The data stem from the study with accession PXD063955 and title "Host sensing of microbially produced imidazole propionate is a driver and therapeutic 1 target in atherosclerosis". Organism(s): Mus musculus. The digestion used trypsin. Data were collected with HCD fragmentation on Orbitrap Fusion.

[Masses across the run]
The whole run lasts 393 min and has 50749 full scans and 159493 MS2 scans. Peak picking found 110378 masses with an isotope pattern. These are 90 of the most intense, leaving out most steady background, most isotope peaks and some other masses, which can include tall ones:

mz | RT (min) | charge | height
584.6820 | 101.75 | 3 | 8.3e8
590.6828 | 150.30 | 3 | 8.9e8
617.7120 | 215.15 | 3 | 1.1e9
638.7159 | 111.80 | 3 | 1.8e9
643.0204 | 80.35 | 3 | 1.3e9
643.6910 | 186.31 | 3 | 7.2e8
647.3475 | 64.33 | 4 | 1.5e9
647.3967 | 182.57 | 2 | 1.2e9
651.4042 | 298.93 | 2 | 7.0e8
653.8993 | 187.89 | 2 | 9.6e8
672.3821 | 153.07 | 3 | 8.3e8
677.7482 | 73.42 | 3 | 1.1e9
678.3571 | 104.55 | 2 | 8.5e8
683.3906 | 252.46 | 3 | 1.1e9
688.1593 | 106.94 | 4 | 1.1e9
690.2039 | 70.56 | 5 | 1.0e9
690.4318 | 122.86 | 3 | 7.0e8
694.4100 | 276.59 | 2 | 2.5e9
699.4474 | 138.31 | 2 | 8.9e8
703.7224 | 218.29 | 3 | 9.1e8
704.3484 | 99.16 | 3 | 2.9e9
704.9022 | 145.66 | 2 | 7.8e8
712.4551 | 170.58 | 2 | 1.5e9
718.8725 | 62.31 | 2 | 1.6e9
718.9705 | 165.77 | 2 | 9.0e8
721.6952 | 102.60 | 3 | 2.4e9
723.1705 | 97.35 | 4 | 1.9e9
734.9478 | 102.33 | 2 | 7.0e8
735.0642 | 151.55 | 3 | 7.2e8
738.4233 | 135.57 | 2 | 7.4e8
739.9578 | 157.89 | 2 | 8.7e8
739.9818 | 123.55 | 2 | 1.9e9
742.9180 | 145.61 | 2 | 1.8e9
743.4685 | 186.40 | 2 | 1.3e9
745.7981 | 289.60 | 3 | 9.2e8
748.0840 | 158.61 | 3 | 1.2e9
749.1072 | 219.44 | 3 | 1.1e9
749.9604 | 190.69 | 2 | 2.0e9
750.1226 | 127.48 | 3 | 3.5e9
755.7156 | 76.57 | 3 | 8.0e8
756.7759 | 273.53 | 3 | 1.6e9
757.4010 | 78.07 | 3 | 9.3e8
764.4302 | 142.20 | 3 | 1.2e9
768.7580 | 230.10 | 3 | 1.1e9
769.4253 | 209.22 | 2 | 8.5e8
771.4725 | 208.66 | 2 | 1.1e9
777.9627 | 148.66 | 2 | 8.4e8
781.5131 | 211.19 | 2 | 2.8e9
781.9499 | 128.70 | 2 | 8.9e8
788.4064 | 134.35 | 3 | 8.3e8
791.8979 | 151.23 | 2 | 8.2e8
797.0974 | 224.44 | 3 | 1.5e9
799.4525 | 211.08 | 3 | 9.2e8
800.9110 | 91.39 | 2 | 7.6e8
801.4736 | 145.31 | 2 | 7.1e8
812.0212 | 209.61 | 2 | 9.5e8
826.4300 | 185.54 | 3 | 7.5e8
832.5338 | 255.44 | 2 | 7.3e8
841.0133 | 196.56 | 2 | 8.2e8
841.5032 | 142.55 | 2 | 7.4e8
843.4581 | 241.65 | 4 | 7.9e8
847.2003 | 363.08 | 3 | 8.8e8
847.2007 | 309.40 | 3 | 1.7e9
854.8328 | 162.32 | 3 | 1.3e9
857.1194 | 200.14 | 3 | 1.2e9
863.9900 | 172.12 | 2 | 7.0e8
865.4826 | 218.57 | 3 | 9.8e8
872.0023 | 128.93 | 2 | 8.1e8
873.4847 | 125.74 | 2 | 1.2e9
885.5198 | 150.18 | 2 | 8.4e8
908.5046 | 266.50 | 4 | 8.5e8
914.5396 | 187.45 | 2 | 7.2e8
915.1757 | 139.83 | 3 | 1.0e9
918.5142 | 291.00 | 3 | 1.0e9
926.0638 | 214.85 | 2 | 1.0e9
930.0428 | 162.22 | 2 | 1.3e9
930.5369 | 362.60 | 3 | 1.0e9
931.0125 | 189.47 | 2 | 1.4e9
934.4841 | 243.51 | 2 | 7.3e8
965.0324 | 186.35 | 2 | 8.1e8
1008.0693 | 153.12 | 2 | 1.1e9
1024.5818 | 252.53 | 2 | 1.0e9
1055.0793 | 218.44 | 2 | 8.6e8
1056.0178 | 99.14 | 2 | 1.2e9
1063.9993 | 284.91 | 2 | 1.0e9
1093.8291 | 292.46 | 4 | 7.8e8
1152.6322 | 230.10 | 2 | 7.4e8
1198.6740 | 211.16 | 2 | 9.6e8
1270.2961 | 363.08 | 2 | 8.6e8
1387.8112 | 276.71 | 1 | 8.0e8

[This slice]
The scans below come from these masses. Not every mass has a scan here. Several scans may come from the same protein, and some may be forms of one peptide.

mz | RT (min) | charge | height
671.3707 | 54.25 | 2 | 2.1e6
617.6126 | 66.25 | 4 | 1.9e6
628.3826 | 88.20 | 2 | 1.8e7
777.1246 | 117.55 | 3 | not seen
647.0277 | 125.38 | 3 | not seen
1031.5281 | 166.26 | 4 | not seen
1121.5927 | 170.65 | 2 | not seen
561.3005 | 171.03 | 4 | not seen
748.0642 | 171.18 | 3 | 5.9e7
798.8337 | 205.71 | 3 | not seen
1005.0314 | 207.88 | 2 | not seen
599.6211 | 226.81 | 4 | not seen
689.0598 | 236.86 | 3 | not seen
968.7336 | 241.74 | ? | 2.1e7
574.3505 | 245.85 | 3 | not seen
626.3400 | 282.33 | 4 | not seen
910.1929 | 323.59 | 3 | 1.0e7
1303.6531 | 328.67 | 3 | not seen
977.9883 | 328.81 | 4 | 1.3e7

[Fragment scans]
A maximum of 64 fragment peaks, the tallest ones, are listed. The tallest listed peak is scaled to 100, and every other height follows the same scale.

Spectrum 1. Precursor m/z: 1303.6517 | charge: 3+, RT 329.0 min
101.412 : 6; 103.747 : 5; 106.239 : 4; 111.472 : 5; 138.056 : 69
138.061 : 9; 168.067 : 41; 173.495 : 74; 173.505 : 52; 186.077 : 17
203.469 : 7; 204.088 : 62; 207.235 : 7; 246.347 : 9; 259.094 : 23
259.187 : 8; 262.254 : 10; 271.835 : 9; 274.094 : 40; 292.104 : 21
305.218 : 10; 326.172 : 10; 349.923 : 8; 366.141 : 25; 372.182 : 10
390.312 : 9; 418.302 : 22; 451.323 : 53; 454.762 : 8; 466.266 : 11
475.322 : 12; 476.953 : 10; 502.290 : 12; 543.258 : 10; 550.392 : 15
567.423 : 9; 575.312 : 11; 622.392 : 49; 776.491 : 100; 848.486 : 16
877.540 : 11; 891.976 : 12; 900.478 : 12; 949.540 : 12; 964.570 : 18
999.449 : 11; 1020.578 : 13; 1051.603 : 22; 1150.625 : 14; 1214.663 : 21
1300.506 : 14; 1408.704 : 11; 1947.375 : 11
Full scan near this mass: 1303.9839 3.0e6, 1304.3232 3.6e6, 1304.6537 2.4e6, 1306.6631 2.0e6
Fragment assignments:
ion	m/z
y4+	776.491
y1+	451.323
b3+	622.392
y7+	1051.603
b1+	418.302
y8+	1214.663
y6+	964.570
b5+	848.486
y2+	550.392
b7+	1020.578
b6+	949.540
b2+	475.322
y5+	877.540
internal EEL	372.182
internal PEV	326.172
tag ion	305.218
Top candidate: [TMTpro]-IGFPETAEEELEEIASENSDSIYSSTPEVK[TMTpro] [probable]

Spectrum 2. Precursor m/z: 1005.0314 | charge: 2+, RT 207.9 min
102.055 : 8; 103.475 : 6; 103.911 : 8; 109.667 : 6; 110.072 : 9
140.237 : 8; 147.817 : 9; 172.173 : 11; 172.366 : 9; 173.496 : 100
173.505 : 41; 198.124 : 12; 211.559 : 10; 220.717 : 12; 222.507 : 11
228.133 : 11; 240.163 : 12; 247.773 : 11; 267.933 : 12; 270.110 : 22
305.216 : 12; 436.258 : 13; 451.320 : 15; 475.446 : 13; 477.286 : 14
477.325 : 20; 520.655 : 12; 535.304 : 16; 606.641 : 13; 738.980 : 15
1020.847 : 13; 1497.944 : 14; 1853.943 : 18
Fragment assignments: none
Top candidate: none found

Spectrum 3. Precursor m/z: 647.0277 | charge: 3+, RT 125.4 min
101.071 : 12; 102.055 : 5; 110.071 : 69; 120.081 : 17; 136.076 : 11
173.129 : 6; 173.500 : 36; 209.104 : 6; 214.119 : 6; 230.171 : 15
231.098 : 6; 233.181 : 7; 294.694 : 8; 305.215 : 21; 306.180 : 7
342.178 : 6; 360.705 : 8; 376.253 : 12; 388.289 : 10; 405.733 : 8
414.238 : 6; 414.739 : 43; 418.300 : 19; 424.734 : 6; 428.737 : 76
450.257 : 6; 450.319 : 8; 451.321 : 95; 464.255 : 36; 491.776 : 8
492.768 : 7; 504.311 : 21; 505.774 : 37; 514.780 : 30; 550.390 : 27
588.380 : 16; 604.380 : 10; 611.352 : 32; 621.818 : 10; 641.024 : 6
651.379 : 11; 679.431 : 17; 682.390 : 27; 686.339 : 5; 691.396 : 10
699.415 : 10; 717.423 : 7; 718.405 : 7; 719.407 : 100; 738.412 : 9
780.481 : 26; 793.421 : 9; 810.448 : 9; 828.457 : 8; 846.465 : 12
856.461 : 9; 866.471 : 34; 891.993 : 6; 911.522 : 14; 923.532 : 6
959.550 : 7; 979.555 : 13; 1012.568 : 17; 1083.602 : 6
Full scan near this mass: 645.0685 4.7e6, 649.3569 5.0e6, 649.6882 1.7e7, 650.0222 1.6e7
Fragment assignments:
ion	m/z
b3+	719.407
y1+	451.321
b4++	428.737
H immonium	110.071
b6-H2O++	505.774
b5++	464.255
b6++	514.780
y2+	550.390
y4+	780.481
tag ion	305.215
b1+	418.300
y6+	1012.568
y3+	679.431
y5+	911.522
b8-H2O++	621.818
b2+	604.380
b4+	856.461
internal HA	209.104
internal TE	231.098
y7+	1083.602
parent-H2O+++	641.024
b9-H2O++	686.339
E immonium	102.055
Top candidate: [TMTpro]-LWDHATMTEVK[TMTpro] [confident]

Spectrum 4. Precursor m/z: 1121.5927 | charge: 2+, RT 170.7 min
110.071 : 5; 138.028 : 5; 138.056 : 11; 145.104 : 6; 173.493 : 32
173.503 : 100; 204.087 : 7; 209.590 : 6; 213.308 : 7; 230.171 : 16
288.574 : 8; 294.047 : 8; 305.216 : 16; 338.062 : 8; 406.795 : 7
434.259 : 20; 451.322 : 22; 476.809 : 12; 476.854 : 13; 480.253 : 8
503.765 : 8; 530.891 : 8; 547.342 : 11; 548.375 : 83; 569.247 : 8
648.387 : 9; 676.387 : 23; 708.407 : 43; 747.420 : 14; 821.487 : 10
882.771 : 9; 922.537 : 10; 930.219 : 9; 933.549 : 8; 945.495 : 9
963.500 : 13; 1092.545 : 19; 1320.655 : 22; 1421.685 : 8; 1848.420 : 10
Fragment assignments:
ion	m/z
y2+	548.375
y3+	708.407
b3+	676.387
b9+	1320.655
y1+	451.322
b1+	434.259
b7+	1092.545
tag ion	305.216
b4+	747.420
b6+	963.500
b2+	547.342
y5+	922.537
y4+	821.487
b6-H2O+	945.495
a3+	648.387
Top candidate: [TMTpro]-ELEASEELDTIC[Carbamidomethyl]PK[TMTpro] [confident]

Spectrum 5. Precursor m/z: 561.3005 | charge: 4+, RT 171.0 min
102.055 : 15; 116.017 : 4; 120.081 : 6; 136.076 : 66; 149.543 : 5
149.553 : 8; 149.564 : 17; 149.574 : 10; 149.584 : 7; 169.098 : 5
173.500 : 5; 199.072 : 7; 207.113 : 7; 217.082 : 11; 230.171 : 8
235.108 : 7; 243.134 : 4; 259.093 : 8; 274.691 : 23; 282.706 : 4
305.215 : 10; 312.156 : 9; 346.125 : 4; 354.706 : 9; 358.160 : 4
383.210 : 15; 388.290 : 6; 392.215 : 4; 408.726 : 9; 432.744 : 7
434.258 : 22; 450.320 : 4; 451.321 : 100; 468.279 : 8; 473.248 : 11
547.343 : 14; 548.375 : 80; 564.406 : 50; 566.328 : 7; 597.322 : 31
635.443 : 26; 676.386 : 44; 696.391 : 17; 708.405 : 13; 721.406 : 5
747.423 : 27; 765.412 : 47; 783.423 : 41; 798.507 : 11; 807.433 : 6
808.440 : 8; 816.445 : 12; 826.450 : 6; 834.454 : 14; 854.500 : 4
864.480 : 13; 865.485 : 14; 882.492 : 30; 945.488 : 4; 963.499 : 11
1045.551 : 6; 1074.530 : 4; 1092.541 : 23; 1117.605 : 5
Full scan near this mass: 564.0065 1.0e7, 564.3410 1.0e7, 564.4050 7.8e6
Same neutral mass as scan 4, at another charge and at about the same time. The peaks in common include scan 4's b2+, b3+, b4+, b6+, b7+, y1+, y2+ and y3+.
Fragment assignments:
ion	m/z
y1+	451.321
y2+	548.375
b3+	676.386
b4+	747.423
y2++	274.691
b7+	1092.541
b1+	434.258
E immonium	102.055
b2+	547.343
b5+	834.454
y3+	708.405
b5-H2O+	816.445
b6+	963.499
tag ion	305.215
y3++	354.706
internal ELD	358.160
internal SEE	346.125
b7-H2O+	1074.530
b6-H2O+	945.488
Top candidate: [TMTpro]-ELEASEELDTIC[Carbamidomethyl]PK[TMTpro] [confident]

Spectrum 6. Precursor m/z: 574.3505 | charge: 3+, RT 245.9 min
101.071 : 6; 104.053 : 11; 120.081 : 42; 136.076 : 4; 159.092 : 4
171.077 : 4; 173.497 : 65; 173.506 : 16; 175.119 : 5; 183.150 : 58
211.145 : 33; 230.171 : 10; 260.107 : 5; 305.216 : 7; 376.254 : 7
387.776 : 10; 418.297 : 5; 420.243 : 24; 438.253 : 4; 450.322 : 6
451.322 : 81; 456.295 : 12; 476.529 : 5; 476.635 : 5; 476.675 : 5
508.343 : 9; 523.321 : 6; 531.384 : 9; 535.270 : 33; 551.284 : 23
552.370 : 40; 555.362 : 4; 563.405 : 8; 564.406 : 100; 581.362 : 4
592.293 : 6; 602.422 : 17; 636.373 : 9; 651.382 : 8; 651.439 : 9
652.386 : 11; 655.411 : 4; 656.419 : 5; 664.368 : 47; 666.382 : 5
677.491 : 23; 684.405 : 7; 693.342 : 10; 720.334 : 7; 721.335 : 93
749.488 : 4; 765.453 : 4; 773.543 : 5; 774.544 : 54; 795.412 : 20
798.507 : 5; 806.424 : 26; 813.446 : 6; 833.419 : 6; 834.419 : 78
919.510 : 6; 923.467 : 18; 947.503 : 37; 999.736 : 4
Fragment assignments:
ion	m/z
y2+	564.406
b4+	721.335
y1+	451.322
b5+	834.419
internal LP-CO	183.150
y4+	774.544
b6+	947.503
b2+	535.270
internal LP	211.145
a5+	806.424
b1+	420.243
y3+	677.491
a4+	693.342
y4++	387.776
tag ion	305.216
b3+	592.293
a6+	919.510
Top candidate: [TMTpro]-DN[Deamidated]GELLPILK[TMTpro] [confident]

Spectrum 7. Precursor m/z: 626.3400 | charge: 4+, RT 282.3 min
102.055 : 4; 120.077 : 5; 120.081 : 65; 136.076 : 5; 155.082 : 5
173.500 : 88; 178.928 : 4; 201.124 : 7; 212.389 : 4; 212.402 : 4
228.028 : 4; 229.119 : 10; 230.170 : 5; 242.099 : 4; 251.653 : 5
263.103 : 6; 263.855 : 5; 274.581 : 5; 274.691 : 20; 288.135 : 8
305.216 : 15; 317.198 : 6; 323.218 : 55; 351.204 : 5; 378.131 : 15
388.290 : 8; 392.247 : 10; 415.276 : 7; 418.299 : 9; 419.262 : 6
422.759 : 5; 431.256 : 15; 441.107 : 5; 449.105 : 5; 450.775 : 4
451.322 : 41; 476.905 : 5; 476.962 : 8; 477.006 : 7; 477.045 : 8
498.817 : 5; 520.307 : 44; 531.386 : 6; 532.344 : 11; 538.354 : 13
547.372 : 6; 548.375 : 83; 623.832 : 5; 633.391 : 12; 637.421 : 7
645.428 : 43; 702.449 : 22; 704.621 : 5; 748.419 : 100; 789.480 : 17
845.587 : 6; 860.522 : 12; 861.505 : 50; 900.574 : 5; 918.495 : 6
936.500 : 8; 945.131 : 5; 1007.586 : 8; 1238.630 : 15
Fragment assignments:
ion	m/z
b4+	748.419
y2+	548.375
F immonium	120.081
y3++	323.218
b5+	861.505
b2+	520.307
y3+	645.428
y1+	451.322
y4+	702.449
y2++	274.691
y5+	789.480
internal FDD	378.131
b8+	1238.630
tag ion	305.216
b3+	633.391
y6+	860.522
internal LD	229.119
b1+	392.247
y7+	1007.586
internal LD-CO	201.124
internal FD	263.103
internal GP	155.082
Top candidate: [TMTpro]-SQLDLFDDVGTFASGPPK[TMTpro] [confident]

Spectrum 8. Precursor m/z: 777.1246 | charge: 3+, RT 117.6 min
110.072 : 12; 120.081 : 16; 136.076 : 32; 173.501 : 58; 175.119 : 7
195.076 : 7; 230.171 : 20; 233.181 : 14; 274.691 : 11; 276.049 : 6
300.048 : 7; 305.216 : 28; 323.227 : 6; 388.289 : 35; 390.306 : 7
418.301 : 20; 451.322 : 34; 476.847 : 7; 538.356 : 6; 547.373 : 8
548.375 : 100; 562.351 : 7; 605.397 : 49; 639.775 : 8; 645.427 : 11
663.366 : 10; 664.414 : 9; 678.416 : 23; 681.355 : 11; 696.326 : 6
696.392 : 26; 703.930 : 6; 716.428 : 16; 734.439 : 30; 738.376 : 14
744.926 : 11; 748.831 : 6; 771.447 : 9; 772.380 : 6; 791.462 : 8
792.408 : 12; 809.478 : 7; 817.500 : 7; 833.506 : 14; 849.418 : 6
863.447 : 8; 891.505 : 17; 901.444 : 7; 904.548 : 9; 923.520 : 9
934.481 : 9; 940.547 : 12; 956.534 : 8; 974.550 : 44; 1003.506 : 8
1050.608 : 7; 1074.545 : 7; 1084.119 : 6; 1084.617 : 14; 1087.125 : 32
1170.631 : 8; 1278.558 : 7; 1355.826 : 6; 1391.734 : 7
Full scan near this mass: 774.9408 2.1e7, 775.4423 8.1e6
Fragment assignments:
ion	m/z
y2+	548.375
y6+	974.550
y1+	451.322
Y immonium	136.076
tag ion	305.216
b3+	696.392
b6++	678.416
b1+	418.301
b10++	891.505
y2++	274.691
b5+	923.520
parent-NH3+++	771.447
b8++	791.462
y11++	956.534
a1+	390.306
b4+	809.478
y9++	817.500
b6+	1355.826
y7++	703.930
Top candidate: [TMTpro]-IYDLNK[TMTpro]PEAEPK[TMTpro] [confident]

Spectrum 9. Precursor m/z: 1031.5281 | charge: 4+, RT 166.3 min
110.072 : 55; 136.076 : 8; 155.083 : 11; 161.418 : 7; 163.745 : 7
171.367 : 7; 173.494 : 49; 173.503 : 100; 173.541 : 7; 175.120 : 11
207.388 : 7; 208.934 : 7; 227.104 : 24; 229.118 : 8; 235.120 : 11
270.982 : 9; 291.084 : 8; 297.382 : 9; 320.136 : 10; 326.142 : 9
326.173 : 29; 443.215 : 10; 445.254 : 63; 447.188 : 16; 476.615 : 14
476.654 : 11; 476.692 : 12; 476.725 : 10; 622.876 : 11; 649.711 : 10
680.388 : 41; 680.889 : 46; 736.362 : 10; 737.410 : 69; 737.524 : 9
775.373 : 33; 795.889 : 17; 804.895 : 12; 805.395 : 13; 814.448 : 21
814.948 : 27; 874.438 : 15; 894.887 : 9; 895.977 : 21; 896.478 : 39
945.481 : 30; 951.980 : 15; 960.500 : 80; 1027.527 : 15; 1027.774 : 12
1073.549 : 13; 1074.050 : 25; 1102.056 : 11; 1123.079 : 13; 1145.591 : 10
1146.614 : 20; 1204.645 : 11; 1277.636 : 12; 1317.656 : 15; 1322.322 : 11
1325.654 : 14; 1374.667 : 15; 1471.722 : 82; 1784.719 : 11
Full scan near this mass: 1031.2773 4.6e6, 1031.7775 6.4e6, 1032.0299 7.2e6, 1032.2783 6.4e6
Fragment assignments: none
Top candidate: unidentified
Seems to contain ions of: [TMTpro]-K[TMTpro]C[Carbamidomethyl]FSIDNPGYEPEVVAVHPGGDTVAVGGTDGNVR, charge 4, m/z 1031.27; its peaks: y1+ 175.120, y4+ 445.254, y8+ 775.373, y9+ 874.438, y10+ 945.481, y12+ 1145.591, y15+ 1374.667, y16+ 1471.722

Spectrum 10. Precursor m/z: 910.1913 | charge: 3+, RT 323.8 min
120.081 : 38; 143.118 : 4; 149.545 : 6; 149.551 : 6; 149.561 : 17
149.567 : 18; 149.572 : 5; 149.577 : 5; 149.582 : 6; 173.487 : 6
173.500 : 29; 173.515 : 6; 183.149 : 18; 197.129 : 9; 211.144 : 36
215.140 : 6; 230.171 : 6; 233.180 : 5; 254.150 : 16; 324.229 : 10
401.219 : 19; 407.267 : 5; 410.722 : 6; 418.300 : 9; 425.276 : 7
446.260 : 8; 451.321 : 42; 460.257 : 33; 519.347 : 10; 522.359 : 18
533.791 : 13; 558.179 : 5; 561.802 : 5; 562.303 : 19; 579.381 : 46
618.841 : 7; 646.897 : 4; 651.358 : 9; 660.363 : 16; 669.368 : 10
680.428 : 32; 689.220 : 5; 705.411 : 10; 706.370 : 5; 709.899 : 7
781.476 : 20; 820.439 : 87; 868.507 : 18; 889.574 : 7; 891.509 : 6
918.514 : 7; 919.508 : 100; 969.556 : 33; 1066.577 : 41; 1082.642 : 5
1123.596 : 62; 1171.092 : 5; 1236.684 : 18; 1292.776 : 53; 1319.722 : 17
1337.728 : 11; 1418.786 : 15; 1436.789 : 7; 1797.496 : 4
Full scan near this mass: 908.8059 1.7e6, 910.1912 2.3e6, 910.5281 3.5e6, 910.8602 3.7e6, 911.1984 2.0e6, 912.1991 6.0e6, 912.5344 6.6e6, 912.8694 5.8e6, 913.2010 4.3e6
Fragment assignments:
ion	m/z
b6+	919.508
b5+	820.439
b8+	1123.596
y10+	1292.776
y3+	579.381
y1+	451.321
b7+	1066.577
F immonium	120.081
internal PL	211.144
y7+	969.556
y4+	680.428
y5+	781.476
y6+	868.507
b9+	1236.684
internal PL-CO	183.149
y2+	522.359
b10-H2O+	1319.722
b11-H2O+	1418.786
b10+	1337.728
b2+	519.347
b4+	705.411
internal PLI	324.229
b1+	418.300
internal VP	197.129
internal PLIT	425.276
b11+	1436.789
internal IT	215.140
a6+	891.509
y8+	1082.642
y10++	646.897
Top candidate: [TMTpro]-LTGEDVFGITVPLITSTTGAK[TMTpro] [confident]

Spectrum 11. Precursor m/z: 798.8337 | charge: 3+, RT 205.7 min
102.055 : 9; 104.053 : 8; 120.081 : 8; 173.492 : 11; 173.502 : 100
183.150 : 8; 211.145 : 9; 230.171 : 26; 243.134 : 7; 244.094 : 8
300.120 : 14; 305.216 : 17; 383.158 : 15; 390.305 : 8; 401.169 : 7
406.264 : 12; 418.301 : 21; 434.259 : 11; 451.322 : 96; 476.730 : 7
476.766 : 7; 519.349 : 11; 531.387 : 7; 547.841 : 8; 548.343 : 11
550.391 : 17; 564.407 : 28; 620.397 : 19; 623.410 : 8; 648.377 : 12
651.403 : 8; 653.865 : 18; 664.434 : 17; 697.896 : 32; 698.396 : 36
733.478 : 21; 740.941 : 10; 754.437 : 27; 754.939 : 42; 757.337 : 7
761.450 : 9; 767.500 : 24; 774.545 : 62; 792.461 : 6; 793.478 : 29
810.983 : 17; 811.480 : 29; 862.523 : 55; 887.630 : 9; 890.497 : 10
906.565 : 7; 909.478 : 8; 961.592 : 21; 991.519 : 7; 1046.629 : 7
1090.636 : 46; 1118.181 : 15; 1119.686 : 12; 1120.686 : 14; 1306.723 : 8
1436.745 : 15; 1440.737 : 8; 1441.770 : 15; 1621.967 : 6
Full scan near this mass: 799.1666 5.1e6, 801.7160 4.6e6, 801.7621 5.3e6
Relative to scan 6, this peptide measures about 673.45 Da heavier. Recurring here: that scan's y1+, y2+ and y4+.
Fragment assignments:
ion	m/z
y1+	451.322
y4+	774.545
b8++ 13C	754.939
b7++ 13C	698.396
b7++	697.896
b9++ 13C	811.480
y2+	564.407
b8++	754.437
tag ion	305.216
b9++	810.983
a1+	406.264
a2+	519.349
b4++ 13C	548.343
b1+	434.259
E immonium	102.055
y5+	887.630
b4++	547.841
Top candidate: [TMTpro]-ELK[TMTpro]DNGELLPILK[TMTpro] [confident]

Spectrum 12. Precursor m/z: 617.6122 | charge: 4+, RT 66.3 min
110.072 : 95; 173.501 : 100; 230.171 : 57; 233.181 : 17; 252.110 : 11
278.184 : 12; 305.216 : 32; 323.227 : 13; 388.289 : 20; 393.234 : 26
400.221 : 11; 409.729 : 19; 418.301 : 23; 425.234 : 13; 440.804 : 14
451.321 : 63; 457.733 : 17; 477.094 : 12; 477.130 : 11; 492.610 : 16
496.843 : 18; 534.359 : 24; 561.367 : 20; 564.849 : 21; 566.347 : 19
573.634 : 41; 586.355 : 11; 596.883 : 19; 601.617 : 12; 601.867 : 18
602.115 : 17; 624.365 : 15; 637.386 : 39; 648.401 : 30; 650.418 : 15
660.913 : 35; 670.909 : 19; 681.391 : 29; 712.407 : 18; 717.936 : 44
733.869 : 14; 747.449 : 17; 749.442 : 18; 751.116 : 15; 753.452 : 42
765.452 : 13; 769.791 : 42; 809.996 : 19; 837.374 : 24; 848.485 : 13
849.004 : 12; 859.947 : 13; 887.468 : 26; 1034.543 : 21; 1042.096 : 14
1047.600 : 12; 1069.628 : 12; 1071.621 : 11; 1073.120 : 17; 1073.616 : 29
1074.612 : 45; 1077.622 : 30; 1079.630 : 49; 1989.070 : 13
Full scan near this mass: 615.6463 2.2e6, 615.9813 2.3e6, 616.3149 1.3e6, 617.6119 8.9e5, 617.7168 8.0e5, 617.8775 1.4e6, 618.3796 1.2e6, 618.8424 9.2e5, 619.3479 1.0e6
Fragment assignments:
ion	m/z
H immonium	110.072
y1+	451.321
b8++	717.936
b9++	753.452
b7++	660.913
tag ion	305.216
y3-CH4SO+	648.401
y4-CH4SO++	393.234
y2-CH4SO+	534.359
b5++	561.367
b6++	596.883
b10++	809.996
parent-CH4SO++++ 13C	601.867
b4++	496.843
y3+	712.407
parent-CH4SO++++ 13C2	602.115
y4++	425.234
parent-CH4SO++++	601.617
Top candidate: [TMTpro]-K[TMTpro]AALEAQNALHNM[Oxidation]K[TMTpro] [confident]

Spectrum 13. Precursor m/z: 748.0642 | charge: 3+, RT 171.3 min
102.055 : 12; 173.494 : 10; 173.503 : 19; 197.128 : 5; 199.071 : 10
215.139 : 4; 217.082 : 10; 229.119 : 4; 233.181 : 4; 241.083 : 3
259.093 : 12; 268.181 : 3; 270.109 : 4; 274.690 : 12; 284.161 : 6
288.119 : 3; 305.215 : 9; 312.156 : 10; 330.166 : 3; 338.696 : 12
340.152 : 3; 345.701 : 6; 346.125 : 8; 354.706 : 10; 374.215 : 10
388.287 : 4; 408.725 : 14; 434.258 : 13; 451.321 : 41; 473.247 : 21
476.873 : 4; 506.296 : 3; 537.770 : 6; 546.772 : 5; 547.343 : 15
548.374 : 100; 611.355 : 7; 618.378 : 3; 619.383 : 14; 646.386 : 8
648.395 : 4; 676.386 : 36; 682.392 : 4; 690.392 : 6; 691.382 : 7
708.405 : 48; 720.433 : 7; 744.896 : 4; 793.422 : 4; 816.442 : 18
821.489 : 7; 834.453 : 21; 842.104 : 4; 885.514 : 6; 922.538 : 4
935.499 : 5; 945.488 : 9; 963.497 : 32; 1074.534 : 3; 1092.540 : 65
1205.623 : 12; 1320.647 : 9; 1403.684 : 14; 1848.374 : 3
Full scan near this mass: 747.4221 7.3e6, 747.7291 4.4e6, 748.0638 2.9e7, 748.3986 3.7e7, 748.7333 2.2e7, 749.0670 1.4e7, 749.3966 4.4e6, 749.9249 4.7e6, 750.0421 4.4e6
The same neutral mass as scan 4, at another charge. Shared peaks include that scan's b6+, b7+, b9+, y1+, y2+, y3+, y4+ and y5+.
Fragment assignments:
ion	m/z
y2+	548.374
b7+	1092.540
y3+	708.405
y1+	451.321
b3+	676.386
b6+	963.497
b5+	834.453
b5-H2O+	816.442
b2+	547.343
b10-H2O+	1403.684
b1+	434.258
b8+	1205.623
E immonium	102.055
y2++	274.690
internal EE	259.093
y3++	354.706
internal SE-H2O	199.071
internal SE	217.082
internal LDT-H2O	312.156
b9+	1320.647
tag ion	305.215
b6-H2O+	945.488
internal SEE	346.125
y4+	821.489
y3-NH3+	691.382
y3-H2O+	690.392
a6+	935.499
internal TI-H2O	197.128
y5+	922.538
internal TI	215.139
internal EAS-H2O	270.109
internal LD	229.119
a3+	648.395
b7-H2O+	1074.534
internal EAS	288.119
internal EE-H2O	241.083
internal LDT	330.166
Top candidate: [TMTpro]-ELEASEELDTIC[Carbamidomethyl]PK[TMTpro] [confident]

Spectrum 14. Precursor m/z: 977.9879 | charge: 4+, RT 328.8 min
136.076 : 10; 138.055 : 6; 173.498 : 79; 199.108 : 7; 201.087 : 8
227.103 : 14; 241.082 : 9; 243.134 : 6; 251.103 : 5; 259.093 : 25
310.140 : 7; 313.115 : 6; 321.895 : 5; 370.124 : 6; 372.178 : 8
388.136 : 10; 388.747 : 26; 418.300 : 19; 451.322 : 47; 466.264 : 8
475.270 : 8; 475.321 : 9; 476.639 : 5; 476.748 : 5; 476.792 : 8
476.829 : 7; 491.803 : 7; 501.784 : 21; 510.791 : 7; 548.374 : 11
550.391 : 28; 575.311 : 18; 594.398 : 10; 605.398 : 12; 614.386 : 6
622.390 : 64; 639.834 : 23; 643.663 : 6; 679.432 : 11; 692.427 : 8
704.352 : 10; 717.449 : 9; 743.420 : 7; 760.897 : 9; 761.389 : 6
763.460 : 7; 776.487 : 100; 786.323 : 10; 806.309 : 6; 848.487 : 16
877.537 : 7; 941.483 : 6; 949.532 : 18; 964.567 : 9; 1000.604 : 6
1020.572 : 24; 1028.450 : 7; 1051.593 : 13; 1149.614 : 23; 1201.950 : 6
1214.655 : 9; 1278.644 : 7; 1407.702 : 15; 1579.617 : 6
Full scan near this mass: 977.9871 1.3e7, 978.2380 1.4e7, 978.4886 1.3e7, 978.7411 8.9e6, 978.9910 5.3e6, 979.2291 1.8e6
The same neutral mass as scan 1, in a different charge state and at about the same time. Recurring here: that scan's b7+, y1+, y2+, y4+, y5+, y6+, y7+ and y8+.
Fragment assignments:
ion	m/z
y4+	776.487
b3+	622.390
y1+	451.322
y2+	550.391
y4++	388.747
internal EE	259.093
b7+	1020.572
b8+	1149.614
b1+	418.300
b6+	949.532
b5+	848.487
b10+	1407.702
internal PE	227.103
y7+	1051.593
y3+	679.432
internal EEE	388.136
a3+	594.398
Y immonium	136.076
b2+	475.321
y6+	964.567
internal EE-H2O	241.082
y8+	1214.655
internal EEL	372.178
internal AE	201.087
internal TP	199.108
y5+	877.537
internal EL	243.134
internal EEE-H2O	370.124
internal YS	251.103
Top candidate: [TMTpro]-IGFPETAEEELEEIASENSDSIYSSTPEVK[TMTpro] [confident]

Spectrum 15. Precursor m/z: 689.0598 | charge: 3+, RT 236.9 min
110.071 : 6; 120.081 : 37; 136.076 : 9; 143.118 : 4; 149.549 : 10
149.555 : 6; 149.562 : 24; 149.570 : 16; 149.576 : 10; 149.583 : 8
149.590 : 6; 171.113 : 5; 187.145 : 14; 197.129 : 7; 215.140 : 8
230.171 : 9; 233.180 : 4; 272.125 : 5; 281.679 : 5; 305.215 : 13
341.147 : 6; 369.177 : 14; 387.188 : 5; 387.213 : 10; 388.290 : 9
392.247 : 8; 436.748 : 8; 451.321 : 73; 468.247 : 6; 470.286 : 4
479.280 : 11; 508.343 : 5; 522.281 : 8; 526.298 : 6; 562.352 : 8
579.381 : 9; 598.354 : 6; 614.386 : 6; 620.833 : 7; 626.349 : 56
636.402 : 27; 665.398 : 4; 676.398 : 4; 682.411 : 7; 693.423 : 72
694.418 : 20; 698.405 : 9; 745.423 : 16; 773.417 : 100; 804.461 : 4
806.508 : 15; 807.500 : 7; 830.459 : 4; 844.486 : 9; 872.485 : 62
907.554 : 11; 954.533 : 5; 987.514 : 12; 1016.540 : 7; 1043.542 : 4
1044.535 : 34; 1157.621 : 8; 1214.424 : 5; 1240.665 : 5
Fragment assignments:
ion	m/z
y1+	451.321
y5+	872.485
F immonium	120.081
b3+	694.418
tag ion	305.215
Y immonium	136.076
y5++	436.748
b4+	807.500
y8-H2O++	620.833
y2+	614.386
y8-H2O+	1240.665
b3-H2O+	676.398
Top candidate: [TMTpro]-ELFLLIC[Carbamidomethyl]NSGYK[TMTpro] [unlikely]

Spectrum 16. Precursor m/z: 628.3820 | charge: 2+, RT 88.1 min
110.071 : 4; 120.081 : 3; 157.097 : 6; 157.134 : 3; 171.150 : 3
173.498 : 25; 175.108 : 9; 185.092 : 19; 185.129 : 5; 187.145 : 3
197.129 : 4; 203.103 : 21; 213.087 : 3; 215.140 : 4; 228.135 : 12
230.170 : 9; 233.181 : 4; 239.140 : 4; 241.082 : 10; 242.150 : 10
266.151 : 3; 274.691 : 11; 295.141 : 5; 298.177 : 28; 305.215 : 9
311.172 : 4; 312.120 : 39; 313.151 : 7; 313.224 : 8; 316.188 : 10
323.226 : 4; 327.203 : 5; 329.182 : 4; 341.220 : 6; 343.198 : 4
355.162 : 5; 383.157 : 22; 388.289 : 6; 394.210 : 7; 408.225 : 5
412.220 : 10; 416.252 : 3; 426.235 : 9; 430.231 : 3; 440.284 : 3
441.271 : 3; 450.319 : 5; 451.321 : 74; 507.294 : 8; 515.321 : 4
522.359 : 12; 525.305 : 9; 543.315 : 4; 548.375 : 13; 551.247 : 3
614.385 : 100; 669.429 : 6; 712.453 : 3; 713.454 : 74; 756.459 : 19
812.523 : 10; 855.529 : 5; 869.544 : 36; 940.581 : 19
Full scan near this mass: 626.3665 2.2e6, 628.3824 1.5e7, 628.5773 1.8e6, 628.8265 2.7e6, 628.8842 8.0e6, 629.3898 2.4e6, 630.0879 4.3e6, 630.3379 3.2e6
Fragment assignments:
ion	m/z
y2+	614.385
y3+	713.454
y1+	451.321
b3-H2O+	298.177
y5+	940.581
internal LN	228.135
b3+	316.188
tag ion	305.215
b5-H2O+	525.305
internal LNV	327.203
internal TLN-H2O	311.172
b2+	215.140
b2-H2O+	197.129
internal TLN	329.182
b5+	543.315
a5+	515.321
a2+	187.145
Top candidate: TITLNVYK[TMTpro] [probable] / TITNLVYK[TMTpro] [unlikely]
Two adjacent residues could be the other way round.

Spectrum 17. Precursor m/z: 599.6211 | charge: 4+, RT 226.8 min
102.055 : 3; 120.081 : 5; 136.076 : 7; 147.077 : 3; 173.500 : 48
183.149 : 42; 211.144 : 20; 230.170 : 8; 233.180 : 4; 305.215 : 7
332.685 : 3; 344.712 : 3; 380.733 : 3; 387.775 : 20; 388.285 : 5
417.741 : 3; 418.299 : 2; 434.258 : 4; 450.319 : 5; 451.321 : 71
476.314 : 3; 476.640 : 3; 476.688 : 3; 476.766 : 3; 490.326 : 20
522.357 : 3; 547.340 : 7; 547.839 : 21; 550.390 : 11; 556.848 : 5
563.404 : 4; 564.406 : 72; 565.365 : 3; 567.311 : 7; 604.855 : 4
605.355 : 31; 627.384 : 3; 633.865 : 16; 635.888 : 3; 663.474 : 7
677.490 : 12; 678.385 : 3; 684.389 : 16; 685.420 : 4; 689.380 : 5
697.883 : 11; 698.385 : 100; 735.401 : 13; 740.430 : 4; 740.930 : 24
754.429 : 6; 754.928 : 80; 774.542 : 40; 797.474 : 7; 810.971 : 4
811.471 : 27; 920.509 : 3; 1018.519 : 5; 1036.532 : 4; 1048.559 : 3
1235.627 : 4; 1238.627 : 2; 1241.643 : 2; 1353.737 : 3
Relative to scan 11, the neutral mass is about 0.98 Da heavier. Recurring here: that scan's b1+, b4++, y1+, y2+ and y4+. Moved by the same mass, divided by the ion's charge: scan 11's b7++ to 698.385, b8++ to 754.928, b9++ to 811.471.
Fragment assignments:
ion	m/z
b7++	698.385
b8++	754.928
y2+	564.406
y1+	451.321
internal LP-CO	183.149
y4+	774.542
b5++	605.355
b9++	811.471
b4++	547.839
internal LP	211.144
y4++	387.775
b3++	490.326
b6++	633.865
y3+	677.490
tag ion	305.215
b2+	547.340
b7-H2O++	689.380
b1+	434.258
E immonium	102.055
Top candidate: [TMTpro]-ELK[TMTpro]DN[Deamidated]GELLPILK[TMTpro] [confident]

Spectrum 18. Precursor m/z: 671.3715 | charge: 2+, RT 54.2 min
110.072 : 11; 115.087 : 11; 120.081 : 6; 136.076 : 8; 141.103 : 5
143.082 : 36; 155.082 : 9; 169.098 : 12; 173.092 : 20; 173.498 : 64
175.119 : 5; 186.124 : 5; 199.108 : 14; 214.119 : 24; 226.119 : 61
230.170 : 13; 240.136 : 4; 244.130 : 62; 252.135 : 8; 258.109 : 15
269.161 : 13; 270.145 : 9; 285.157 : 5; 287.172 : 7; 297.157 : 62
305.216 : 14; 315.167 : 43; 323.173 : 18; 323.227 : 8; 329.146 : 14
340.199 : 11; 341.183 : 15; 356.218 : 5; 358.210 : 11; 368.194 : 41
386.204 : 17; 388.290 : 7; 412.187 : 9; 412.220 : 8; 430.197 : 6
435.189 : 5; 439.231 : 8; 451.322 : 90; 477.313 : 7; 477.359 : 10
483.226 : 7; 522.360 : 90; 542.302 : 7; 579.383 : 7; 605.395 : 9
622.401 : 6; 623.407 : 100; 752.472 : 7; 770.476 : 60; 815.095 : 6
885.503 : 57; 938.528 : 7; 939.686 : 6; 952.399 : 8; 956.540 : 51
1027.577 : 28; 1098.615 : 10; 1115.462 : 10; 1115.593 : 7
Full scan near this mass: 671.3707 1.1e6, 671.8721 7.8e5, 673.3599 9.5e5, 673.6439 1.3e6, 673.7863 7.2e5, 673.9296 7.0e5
Fragment assignments:
ion	m/z
y3+	623.407
y2+	522.360
y1+	451.322
b4-H2O+	297.157
b3+	244.130
b3-H2O+	226.119
y4+	770.476
y5+	885.503
y6+	956.540
b4+	315.167
b5-H2O+	368.194
b2+	143.082
y7+	1027.577
internal AAA	214.119
internal AT	173.092
b5+	386.204
internal AAD	258.109
tag ion	305.216
internal AAAD	329.146
a2+	115.087
a5+	358.210
y8+	1098.615
y3-H2O+	605.395
internal AT-H2O	155.082
b6-H2O+	439.231
a4+	287.172
y6-H2O+	938.528
y4-H2O+	752.472
F immonium	120.081
internal ADFT	435.189
Top candidate: AATAAADFTAK[TMTpro] [confident]

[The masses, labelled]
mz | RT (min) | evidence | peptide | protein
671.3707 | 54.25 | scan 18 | AATAAADFTAK[TMTpro] | Strap
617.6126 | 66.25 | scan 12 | [TMTpro]-K[TMTpro]AALEAQNALHNM[Oxidation]K[TMTpro] | Celf1
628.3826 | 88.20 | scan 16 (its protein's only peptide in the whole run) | TITLNVYK[TMTpro] | Clec16a (rests on one peptide)
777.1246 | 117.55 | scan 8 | [TMTpro]-IYDLNK[TMTpro]PEAEPK[TMTpro] | Strap
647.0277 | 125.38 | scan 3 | [TMTpro]-LWDHATMTEVK[TMTpro] | Strap
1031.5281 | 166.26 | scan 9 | not assigned | -
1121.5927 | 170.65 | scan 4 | [TMTpro]-ELEASEELDTIC[Carbamidomethyl]PK[TMTpro] | Glrx3
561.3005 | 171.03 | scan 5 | [TMTpro]-ELEASEELDTIC[Carbamidomethyl]PK[TMTpro] | Glrx3
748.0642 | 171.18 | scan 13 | [TMTpro]-ELEASEELDTIC[Carbamidomethyl]PK[TMTpro] | Glrx3
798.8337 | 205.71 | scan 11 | [TMTpro]-ELK[TMTpro]DNGELLPILK[TMTpro] | Glrx3
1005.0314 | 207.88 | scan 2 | not assigned | -
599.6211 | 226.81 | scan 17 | [TMTpro]-ELK[TMTpro]DN[Deamidated]GELLPILK[TMTpro] | Glrx3
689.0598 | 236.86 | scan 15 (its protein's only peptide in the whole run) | [TMTpro]-ELFLLIC[Carbamidomethyl]NSGYK[TMTpro] (only a guess) | Cfap251, if the peptide is right (rests on one peptide)
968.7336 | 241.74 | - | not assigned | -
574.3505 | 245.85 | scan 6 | [TMTpro]-DN[Deamidated]GELLPILK[TMTpro] | Glrx3
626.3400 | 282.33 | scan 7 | [TMTpro]-SQLDLFDDVGTFASGPPK[TMTpro] | Arfgap2
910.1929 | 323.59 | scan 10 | [TMTpro]-LTGEDVFGITVPLITSTTGAK[TMTpro] | Yars2
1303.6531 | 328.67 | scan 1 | [TMTpro]-IGFPETAEEELEEIASENSDSIYSSTPEVK[TMTpro] | Strap
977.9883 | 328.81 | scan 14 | [TMTpro]-IGFPETAEEELEEIASENSDSIYSSTPEVK[TMTpro] | Strap

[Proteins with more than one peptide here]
- Scans 1, 3, 8, 14 and 18: 4 peptides of Serine-threonine kinase receptor-associated protein (Strap, Q9Z1Z2). These scans cover residues 74-84, 126-137, 168-178 and 320-349 of its 350 residues.
- Scans 4, 5, 6, 11, 13 and 17: 3 peptides of Glutaredoxin-3 (Glrx3, Q9CQM9). These scans cover residues 220-233 and 322-334 of its 337 residues.